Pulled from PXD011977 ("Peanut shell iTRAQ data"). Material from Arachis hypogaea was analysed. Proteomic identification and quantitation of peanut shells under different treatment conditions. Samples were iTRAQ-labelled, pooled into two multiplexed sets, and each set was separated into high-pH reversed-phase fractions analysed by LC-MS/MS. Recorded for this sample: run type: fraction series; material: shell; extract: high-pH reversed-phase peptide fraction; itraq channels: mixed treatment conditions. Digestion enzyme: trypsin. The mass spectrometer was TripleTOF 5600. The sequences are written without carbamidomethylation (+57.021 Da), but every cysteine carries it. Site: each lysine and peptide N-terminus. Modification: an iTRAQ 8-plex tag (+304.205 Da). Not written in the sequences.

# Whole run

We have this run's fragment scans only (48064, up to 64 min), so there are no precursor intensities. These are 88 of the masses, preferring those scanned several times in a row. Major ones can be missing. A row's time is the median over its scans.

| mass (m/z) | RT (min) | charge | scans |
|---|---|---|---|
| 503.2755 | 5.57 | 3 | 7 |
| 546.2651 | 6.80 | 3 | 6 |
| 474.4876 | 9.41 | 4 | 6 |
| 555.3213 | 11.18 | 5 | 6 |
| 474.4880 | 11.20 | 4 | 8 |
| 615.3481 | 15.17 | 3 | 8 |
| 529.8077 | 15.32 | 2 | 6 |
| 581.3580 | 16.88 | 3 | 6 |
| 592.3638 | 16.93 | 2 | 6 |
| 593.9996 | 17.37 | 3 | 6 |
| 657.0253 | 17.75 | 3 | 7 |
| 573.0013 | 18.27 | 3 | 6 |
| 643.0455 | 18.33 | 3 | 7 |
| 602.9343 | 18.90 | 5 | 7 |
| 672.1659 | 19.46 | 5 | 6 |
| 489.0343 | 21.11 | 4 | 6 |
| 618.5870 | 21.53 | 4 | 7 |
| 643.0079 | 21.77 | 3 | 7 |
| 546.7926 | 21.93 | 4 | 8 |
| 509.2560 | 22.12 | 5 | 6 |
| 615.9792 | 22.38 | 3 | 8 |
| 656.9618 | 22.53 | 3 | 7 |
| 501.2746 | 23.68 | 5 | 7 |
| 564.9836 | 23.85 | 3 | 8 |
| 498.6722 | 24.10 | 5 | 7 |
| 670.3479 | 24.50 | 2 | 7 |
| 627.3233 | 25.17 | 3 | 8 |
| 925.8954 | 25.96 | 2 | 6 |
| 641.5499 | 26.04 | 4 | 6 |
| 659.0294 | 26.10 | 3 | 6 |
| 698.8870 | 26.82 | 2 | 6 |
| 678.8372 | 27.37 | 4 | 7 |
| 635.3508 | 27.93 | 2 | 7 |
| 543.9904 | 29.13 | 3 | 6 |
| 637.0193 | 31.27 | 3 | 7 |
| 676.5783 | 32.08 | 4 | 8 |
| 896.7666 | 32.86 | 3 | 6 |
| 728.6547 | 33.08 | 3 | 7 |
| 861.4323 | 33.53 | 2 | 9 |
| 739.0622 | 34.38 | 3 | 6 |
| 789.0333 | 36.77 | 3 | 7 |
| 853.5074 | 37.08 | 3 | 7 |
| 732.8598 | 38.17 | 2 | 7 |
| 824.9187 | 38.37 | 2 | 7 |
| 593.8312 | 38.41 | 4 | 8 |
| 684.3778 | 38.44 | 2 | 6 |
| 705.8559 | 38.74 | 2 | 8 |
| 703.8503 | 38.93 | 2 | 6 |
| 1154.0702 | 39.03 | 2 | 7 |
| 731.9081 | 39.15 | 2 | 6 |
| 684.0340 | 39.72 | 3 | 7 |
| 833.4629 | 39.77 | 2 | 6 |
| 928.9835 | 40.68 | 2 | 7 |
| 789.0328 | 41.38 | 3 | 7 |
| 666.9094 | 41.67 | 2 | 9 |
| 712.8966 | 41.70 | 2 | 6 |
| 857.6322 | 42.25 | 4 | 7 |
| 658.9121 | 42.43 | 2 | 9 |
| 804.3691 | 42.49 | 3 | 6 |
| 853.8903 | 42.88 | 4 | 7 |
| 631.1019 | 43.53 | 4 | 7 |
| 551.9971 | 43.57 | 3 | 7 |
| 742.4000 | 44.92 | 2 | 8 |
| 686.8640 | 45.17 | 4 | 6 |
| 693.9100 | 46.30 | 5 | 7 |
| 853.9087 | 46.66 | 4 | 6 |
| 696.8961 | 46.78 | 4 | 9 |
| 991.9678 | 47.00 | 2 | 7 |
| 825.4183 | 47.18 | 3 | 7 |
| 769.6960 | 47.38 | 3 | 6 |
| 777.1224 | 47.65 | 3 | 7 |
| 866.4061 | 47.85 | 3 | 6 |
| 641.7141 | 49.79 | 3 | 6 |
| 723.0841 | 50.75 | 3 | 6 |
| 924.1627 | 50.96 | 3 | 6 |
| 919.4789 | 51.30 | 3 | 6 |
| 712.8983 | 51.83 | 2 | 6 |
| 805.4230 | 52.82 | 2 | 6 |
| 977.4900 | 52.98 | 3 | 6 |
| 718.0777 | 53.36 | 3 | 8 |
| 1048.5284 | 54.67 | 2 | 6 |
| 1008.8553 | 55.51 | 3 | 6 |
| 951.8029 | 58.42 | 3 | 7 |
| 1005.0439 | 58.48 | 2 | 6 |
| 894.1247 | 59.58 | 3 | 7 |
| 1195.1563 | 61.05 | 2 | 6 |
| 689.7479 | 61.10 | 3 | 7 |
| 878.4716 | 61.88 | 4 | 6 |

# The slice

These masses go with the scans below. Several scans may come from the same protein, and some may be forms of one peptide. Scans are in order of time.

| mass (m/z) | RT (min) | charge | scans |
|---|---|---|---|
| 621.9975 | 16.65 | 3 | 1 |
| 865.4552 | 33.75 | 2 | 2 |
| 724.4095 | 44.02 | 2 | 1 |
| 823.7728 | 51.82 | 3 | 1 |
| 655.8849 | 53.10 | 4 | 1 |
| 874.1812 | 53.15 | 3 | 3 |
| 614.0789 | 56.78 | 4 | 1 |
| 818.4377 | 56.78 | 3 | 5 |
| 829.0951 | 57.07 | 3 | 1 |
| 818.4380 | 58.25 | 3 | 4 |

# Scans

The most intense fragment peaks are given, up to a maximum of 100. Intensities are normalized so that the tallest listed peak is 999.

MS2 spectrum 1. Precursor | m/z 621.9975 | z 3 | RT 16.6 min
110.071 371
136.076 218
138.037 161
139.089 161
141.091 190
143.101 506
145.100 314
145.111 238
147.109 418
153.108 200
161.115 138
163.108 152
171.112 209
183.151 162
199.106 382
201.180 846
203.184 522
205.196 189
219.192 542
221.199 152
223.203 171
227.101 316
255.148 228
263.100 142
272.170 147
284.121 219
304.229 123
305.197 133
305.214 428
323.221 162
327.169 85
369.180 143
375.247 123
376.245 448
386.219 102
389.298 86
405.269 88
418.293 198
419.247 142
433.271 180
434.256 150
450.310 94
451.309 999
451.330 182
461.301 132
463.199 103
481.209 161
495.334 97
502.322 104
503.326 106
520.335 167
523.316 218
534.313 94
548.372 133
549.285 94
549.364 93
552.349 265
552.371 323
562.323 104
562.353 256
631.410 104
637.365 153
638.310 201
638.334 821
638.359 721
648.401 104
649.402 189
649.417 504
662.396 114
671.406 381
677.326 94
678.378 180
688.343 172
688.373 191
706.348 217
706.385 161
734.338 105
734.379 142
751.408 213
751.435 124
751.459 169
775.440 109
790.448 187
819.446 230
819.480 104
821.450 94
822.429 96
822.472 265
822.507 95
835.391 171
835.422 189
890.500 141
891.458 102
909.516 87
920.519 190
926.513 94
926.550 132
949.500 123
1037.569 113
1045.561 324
Candidate sequences:
#1 QEGSLPLTGQYNPR 90%
From: 6-phosphogluconate dehydrogenase, decarboxylating (Ahy_A04g020728, A0A445DIG0)
Fragment matches: 136.076 is Imm-Y, 255.148 is y2-17, 272.170 is y2, 305.214 is cleaved tag, 386.219 is y3, 405.269 is a1, 433.271 is b1, 534.313 is a2, 549.285 is y4, 562.323 is b2, 677.326 is y5, 819.446 is b5, 835.391 is y7, 1045.561 is y9

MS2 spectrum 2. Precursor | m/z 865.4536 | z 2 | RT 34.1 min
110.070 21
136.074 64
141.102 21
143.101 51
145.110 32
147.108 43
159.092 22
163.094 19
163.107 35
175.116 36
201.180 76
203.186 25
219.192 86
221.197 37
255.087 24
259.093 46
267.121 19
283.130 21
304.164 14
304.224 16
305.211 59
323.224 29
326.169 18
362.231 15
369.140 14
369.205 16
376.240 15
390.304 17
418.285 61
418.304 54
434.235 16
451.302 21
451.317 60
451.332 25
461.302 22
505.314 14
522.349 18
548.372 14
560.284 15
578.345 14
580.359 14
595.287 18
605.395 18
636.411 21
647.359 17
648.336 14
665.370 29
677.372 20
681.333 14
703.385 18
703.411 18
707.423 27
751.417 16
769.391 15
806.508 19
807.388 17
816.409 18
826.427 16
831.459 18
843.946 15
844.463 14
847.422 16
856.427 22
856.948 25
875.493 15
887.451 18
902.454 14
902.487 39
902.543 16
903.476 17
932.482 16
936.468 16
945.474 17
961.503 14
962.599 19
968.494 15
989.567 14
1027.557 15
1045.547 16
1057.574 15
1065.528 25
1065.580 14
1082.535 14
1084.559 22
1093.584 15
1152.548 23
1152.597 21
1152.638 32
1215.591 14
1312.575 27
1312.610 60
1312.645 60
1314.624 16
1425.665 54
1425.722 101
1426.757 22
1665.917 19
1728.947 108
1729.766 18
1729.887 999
Candidate sequences:
#1 ICSYAQGMNLLR 55%
#2 ICSYAQGMNLIR 35%
From: 6-phosphogluconate dehydrogenase, decarboxylating (Ahy_A04g020728, A0A445DIG0)
Fragment matches (top candidate): 136.074 is Imm-Y, 175.116 is y1, 390.304 is a1, 418.304 is b1, 647.359 is b3-18, 665.370 is b3, 703.385 is y6, 831.459 is y7, 856.948 is prec-17^2, 902.487 is y8, 1065.580 is y9, 1084.559 is b7, 1152.597 is y10, 1215.591 is b8, 1312.610 is y11, 1425.665 is b10-17

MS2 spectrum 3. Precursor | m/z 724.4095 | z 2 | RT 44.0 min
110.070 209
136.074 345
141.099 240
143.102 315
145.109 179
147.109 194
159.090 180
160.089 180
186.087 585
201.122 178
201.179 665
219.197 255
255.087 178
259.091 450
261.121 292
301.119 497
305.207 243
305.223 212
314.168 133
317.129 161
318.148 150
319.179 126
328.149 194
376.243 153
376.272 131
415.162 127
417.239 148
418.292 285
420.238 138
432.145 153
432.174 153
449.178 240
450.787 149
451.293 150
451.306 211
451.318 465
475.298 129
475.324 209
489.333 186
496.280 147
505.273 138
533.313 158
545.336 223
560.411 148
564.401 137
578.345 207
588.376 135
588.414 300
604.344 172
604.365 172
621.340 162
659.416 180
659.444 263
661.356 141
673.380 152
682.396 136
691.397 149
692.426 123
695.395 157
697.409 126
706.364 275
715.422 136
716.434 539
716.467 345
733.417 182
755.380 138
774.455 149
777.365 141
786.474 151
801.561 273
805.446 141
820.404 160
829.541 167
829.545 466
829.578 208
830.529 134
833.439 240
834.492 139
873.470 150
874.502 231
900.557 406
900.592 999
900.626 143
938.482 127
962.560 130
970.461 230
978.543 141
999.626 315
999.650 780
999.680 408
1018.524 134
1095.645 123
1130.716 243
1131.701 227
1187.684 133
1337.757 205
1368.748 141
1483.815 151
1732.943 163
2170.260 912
Candidate sequences:
#1 IGLAGLAVMGQN 99%
From: 6-phosphogluconate dehydrogenase, decarboxylating (Ahy_A04g020728, A0A445DIG0)
Fragment matches: 261.121 is y2, 301.119 is y3-17, 317.129 is int. MGQ, 318.148 is y3, 418.292 is b1, 449.178 is y4, 475.324 is b2, 560.411 is a3, 588.414 is b3, 659.444 is b4, 715.422 is prec-18^2, 716.467 is b5, 829.545 is b6, 900.592 is b7, 999.650 is b8, 1130.716 is b9

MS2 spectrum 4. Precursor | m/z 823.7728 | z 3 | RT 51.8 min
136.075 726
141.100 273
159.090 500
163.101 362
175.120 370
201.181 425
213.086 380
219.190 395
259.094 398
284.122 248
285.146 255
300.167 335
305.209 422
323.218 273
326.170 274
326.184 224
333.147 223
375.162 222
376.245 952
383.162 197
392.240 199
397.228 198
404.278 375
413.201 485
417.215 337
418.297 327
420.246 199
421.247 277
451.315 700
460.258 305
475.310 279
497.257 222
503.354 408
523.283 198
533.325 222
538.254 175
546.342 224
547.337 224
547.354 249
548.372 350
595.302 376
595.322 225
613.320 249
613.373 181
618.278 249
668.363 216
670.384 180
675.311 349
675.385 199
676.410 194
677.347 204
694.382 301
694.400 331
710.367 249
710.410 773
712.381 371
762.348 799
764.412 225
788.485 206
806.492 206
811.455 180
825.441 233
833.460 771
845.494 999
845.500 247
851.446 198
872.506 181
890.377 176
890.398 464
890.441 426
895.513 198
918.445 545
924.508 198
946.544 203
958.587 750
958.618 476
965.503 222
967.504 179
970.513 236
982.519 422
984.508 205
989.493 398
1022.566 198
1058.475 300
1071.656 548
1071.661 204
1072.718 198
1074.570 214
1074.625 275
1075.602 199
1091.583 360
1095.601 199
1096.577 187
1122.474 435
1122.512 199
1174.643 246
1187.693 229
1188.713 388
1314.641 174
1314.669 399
Candidate sequences:
#1 AVAELGLLYLGM[Oxidation]GVSGGEEGAR 99%
From: a variant or close relative of 6-phosphogluconate dehydrogenase, decarboxylating (Ahy_A04g020728, A0A445DIG0)
Fragment matches: 136.075 is Imm-Y, 175.120 is y1, 305.209 is cleaved tag, 376.245 is b1, 475.310 is b2, 618.278 is y6, 675.311 is y7, 675.385 is b4, 762.348 is y8, 788.485 is b5, 845.500 is b6, 918.445 is y10, 958.587 is b7, 989.493 is y20-17^2, 1058.475 is y12-64, 1071.661 is b8, 1122.474 is y12

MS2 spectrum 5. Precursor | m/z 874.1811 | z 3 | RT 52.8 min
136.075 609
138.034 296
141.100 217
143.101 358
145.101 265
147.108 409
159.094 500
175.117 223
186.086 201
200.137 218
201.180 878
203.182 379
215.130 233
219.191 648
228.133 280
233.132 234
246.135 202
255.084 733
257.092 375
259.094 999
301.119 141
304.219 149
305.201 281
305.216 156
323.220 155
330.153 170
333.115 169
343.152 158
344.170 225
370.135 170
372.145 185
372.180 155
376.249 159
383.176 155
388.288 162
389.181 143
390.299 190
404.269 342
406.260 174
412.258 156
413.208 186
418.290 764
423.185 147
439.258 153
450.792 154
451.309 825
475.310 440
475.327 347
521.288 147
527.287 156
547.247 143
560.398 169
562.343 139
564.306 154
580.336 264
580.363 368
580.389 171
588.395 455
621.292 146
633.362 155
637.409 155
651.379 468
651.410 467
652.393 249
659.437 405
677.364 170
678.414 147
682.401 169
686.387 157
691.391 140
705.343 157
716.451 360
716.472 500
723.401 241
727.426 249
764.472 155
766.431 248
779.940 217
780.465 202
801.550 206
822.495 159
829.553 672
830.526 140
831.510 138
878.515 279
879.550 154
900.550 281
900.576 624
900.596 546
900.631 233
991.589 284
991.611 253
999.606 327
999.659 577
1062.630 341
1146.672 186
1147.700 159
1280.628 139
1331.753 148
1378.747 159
Relative to scan 3, this peptide measures about 1172.72 Da heavier. Recurring here: that scan's b1, b2, b4, b5, b6, b7 and b8.
Candidate sequences:
#1 IGLAGLAVM[Oxidation]GQNLALNIAEK 99%
From: 6-phosphogluconate dehydrogenase, decarboxylating (Ahy_A04g020728, A0A445DIG0)
Fragment matches: 390.299 is a1, 413.208 is int. GQNL, 418.290 is b1, 451.309 is y1, 475.327 is b2, 560.398 is a3, 562.343 is y2-18, 580.363 is y2, 588.395 is b3, 651.410 is y3, 659.437 is b4, 716.451 is b5, 764.472 is y4, 829.553 is b6, 878.515 is y5, 900.576 is b7, 991.611 is y6, 999.659 is b8, 1062.630 is y7, 1146.672 is b9, 1331.753 is b11

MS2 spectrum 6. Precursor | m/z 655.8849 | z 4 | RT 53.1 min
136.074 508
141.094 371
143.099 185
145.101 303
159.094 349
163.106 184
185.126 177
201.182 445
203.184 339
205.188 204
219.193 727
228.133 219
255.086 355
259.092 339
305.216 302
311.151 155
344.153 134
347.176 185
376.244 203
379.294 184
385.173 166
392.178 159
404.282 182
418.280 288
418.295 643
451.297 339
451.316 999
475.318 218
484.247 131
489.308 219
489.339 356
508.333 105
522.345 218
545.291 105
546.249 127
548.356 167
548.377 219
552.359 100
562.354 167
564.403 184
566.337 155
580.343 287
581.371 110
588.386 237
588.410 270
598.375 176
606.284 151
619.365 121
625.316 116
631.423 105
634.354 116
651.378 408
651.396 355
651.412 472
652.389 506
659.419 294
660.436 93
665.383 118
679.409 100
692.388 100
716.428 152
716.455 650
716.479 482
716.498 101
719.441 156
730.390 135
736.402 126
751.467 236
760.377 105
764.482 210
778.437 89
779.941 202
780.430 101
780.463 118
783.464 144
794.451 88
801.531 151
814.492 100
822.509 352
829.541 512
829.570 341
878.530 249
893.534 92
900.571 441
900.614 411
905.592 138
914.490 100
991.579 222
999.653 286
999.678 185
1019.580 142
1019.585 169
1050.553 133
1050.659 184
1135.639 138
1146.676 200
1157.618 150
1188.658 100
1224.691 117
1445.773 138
Same neutral mass as scan 5, in a different charge state and at about the same time. The peaks in common include that scan's b6, b7, b8, b9, y1, y3, y4 and y5.
Candidate sequences:
#1 IGLAGLAVM[Oxidation]GQNLALNIAEK 99%
From: 6-phosphogluconate dehydrogenase, decarboxylating (Ahy_A04g020728, A0A445DIG0)
Fragment matches: 418.295 is b1, 451.316 is y1, 475.318 is b2, 562.354 is y2-18, 588.410 is b3, 651.378 is prec-18^4, 651.396 is y3, 716.455 is b5, 764.482 is y4, 829.541 is b6, 878.530 is y5, 900.571 is b7, 999.653 is b8, 1146.676 is b9

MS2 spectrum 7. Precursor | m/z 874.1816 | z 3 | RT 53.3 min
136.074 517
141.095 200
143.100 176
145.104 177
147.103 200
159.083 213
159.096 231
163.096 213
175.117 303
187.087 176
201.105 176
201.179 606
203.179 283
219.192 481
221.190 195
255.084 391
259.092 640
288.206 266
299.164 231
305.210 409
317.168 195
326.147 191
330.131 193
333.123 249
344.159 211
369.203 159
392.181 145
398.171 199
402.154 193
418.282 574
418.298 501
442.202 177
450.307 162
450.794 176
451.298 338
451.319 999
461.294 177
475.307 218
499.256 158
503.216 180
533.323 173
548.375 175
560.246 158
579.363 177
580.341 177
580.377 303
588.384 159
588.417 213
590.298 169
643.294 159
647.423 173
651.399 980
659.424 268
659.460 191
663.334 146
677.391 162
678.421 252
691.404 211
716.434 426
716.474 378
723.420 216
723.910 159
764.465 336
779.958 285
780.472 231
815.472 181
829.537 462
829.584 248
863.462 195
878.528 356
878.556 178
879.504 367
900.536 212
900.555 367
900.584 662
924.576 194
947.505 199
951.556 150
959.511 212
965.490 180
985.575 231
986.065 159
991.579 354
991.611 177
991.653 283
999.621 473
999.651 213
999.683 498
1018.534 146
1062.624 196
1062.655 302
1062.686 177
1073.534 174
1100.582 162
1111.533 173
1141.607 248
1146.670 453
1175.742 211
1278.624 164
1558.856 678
The same precursor as scan 5 and at about the same time. Shared peaks include scan 5's b1, b6, b7, b8, y1, y3, y5 and y6.
Candidate sequences:
#1 IGLAGLAVM[Oxidation]GQNLALNIAEK 99%
From: 6-phosphogluconate dehydrogenase, decarboxylating (Ahy_A04g020728, A0A445DIG0)
Fragment matches: 333.123 is int. M[Oxidation]GQ, 418.298 is b1, 451.319 is y1, 579.363 is y8-18^2, 651.399 is y3, 829.537 is b6, 878.528 is y5, 900.584 is b7, 991.611 is y6, 999.651 is b8, 1062.655 is y7, 1175.742 is y8

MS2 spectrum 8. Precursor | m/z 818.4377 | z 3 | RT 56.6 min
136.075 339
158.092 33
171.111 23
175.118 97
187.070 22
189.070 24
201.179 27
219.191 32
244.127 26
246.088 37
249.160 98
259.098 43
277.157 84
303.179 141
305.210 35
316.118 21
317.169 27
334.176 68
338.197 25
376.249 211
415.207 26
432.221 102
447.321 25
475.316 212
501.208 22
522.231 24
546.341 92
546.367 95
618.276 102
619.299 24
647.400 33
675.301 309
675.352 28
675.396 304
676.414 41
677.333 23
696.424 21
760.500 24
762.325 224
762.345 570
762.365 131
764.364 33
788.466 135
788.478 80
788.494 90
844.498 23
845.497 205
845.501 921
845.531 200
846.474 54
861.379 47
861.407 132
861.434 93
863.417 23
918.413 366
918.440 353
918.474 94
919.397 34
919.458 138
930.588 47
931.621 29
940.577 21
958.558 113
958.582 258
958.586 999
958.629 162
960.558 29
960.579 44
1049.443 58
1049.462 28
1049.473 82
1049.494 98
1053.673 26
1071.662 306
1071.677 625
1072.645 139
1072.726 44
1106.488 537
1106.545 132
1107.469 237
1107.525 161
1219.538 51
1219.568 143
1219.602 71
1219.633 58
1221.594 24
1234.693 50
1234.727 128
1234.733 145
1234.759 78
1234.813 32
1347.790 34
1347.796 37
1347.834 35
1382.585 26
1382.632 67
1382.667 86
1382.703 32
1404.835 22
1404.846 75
Against scan 4, the neutral mass is about 16.01 Da lighter. Recurring here: that scan's b6, b7, b8, y1, y6, y7, y8 and y10. Moved by the same mass: that scan's y12 to 1106.488.
Candidate sequences:
#1 AVAELGLLYLGMGVSGGEEGAR 99%
From: a variant or close relative of 6-phosphogluconate dehydrogenase, decarboxylating (Ahy_A04g020728, A0A445DIG0)
Fragment matches: 136.075 is Imm-Y, 158.092 is y1-17, 171.111 is int. VA, 175.118 is y1, 187.070 is int. GE, 189.070 is int. GM, 244.127 is int. GVS, 303.179 is y3, 305.210 is cleaved tag, 334.176 is int. YLG, 376.249 is b1, 432.221 is y4, 447.321 is a2, 475.316 is b2, 618.276 is y6, 647.400 is a4, 675.301 is y7, 675.396 is b4, 762.345 is y8, 788.478 is b5, 845.501 is b6, 861.407 is y9, 918.440 is y10, 930.588 is a7, 940.577 is b7-18, 958.586 is b7, 1049.473 is y11, 1053.673 is b8-18, 1071.677 is b8, 1106.488 is y12, 1219.568 is y13, 1234.733 is b9, 1347.834 is b10, 1382.632 is y14, 1404.846 is b11

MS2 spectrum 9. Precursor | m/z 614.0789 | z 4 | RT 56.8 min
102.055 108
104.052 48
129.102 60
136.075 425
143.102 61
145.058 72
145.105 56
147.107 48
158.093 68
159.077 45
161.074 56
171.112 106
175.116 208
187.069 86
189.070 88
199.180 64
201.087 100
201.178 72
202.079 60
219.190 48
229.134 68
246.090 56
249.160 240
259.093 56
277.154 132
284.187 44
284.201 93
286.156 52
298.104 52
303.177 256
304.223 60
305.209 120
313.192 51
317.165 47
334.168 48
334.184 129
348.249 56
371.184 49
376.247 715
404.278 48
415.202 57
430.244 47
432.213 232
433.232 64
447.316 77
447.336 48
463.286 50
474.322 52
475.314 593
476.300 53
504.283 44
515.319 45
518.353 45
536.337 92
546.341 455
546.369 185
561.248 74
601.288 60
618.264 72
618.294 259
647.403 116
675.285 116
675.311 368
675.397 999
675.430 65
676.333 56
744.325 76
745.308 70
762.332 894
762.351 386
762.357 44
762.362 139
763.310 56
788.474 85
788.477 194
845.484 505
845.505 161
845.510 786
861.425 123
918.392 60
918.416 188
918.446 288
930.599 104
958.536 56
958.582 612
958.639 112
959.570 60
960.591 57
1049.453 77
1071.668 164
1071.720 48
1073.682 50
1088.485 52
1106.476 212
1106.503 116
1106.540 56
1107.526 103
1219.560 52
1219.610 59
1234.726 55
The same neutral mass as scan 8, in a different charge state and at about the same time. Recurring here: that scan's y1, y3, y4, y7, y8, y11, y12 and y13.
Candidate sequences:
#1 AVAELGLLYLGMGVSGGEEGAR 99%
From: a variant or close relative of 6-phosphogluconate dehydrogenase, decarboxylating (Ahy_A04g020728, A0A445DIG0)
Fragment matches: 102.055 is Imm-E, 104.052 is Imm-M, 136.075 is Imm-Y, 145.058 is int. SG, 158.093 is y1-17, 159.077 is int. GE-28, 171.112 is int. VA, 175.116 is y1, 187.069 is int. GE, 201.087 is int. AE, 202.079 is int. SGG, 229.134 is y2-17, 246.090 is int. GMG, 249.160 is int. LY-28, 277.154 is int. LY, 286.156 is y3-17, 303.177 is y3, 305.209 is cleaved tag, 348.249 is a1, 376.247 is b1, 415.202 is y4-17, 432.213 is y4, 447.316 is a2, 475.314 is b2, 518.353 is a3, 546.341 is b3, 561.248 is y5, 601.288 is y13-18^2, 618.294 is y6, 647.403 is a4, 675.311 is y7, 675.397 is b4, 744.325 is y8-18, 745.308 is y8-17, 762.332 is y8, 788.477 is b5, 845.505 is b6, 918.416 is y10, 958.582 is b7, 1049.453 is y11, 1071.668 is b8, 1088.485 is y12-18, 1106.476 is y12, 1219.560 is y13, 1234.726 is b9

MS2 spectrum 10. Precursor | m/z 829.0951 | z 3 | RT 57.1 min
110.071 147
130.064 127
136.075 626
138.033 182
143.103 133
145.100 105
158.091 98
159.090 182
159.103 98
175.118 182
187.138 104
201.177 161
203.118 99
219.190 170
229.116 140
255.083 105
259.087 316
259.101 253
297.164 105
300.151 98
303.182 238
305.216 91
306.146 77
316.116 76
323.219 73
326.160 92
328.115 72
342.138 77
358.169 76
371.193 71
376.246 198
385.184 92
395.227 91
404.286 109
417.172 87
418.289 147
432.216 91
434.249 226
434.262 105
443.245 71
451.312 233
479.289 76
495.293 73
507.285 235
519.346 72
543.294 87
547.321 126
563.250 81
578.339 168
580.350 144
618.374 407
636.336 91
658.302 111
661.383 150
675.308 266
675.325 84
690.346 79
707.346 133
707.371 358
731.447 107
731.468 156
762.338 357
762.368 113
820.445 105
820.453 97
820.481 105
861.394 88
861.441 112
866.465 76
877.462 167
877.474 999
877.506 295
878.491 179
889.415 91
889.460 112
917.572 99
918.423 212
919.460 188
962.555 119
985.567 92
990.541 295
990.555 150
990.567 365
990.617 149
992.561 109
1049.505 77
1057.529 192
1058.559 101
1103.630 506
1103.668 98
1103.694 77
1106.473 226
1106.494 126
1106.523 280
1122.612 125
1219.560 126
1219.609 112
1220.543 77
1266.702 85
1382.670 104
Candidate sequences:
#1 AMAELGLLYLGMGVSGGEEGAR 99%
From: a variant or close relative of 6-phosphogluconate dehydrogenase, decarboxylating (Ahy_A04g020728, A0A445DIG0)
Fragment matches: 136.075 is Imm-Y, 158.091 is y1-17, 175.118 is y1, 303.182 is y3, 371.193 is int. AELG, 376.246 is b1, 432.216 is y4, 479.289 is a2, 507.285 is b2, 578.339 is b3, 675.308 is y7, 707.371 is b4, 762.338 is y8, 820.453 is b5, 861.394 is y9, 877.474 is b6, 918.423 is y10, 962.555 is a7, 990.555 is b7, 1103.630 is b8, 1106.494 is y12, 1219.560 is y13, 1266.702 is b9

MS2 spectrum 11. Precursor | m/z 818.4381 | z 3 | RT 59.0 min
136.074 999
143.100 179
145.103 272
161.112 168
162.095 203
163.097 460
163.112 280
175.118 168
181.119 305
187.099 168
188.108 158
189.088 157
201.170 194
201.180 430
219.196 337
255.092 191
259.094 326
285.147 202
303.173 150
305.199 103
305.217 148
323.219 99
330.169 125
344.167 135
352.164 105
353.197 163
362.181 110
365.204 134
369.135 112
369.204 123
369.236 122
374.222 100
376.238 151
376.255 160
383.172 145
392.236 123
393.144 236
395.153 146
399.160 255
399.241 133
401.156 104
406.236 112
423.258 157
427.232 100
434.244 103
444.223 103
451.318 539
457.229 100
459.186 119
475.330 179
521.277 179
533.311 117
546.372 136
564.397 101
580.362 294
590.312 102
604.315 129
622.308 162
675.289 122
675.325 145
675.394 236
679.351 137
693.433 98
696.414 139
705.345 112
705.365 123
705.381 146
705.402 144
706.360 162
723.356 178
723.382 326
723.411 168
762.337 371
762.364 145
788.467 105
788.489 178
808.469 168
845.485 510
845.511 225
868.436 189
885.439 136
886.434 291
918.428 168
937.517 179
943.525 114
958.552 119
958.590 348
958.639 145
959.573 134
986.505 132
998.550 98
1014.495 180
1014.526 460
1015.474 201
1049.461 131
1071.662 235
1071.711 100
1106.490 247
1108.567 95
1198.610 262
The same precursor as scan 8, but 2 min later. Shared peaks include that scan's b7, b8, y1, y3, y8, y10, y11 and y12.
Candidate sequences:
#1 AVAELGLLYLGMGVSGGEEGAR 99%
From: a variant or close relative of 6-phosphogluconate dehydrogenase, decarboxylating (Ahy_A04g020728, A0A445DIG0)
Fragment matches: 136.074 is Imm-Y, 175.118 is y1, 303.173 is y3, 376.255 is b1, 675.394 is b4, 762.337 is y8, 788.489 is b5, 845.511 is b6, 918.428 is y10, 958.590 is b7, 1049.461 is y11, 1071.662 is b8, 1106.490 is y12

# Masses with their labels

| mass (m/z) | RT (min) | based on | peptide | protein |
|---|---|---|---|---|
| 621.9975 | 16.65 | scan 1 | QEGSLPLTGQYNPR | 6-phosphogluconate dehydrogenase, decarboxylating (A0A445DIG0) |
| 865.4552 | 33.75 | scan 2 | ICSYAQGMNLLR (I or L uncertain) | 6-phosphogluconate dehydrogenase, decarboxylating (A0A445DIG0) |
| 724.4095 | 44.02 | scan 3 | IGLAGLAVMGQN | 6-phosphogluconate dehydrogenase, decarboxylating (A0A445DIG0) |
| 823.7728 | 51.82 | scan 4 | AVAELGLLYLGM[Oxidation]GVSGGEEGAR | a variant or close relative of 6-phosphogluconate dehydrogenase, decarboxylating (A0A445DIG0) |
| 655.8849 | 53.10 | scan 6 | IGLAGLAVM[Oxidation]GQNLALNIAEK | 6-phosphogluconate dehydrogenase, decarboxylating (A0A445DIG0) |
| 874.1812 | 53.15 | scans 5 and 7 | IGLAGLAVM[Oxidation]GQNLALNIAEK | 6-phosphogluconate dehydrogenase, decarboxylating (A0A445DIG0) |
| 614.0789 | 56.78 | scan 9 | AVAELGLLYLGMGVSGGEEGAR | a variant or close relative of 6-phosphogluconate dehydrogenase, decarboxylating (A0A445DIG0) |
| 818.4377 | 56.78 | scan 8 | AVAELGLLYLGMGVSGGEEGAR | a variant or close relative of 6-phosphogluconate dehydrogenase, decarboxylating (A0A445DIG0) |
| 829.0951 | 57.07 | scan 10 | AMAELGLLYLGMGVSGGEEGAR | a variant or close relative of 6-phosphogluconate dehydrogenase, decarboxylating (A0A445DIG0) |
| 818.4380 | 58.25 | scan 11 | AVAELGLLYLGMGVSGGEEGAR | a variant or close relative of 6-phosphogluconate dehydrogenase, decarboxylating (A0A445DIG0) |

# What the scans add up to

- Scans 1, 2, 3, 4, 5, 6, 7, 8, 9, 10 and 11: 6 peptides of 6-phosphogluconate dehydrogenase, decarboxylating (Ahy_A04g020728, A0A445DIG0) or of its close relatives.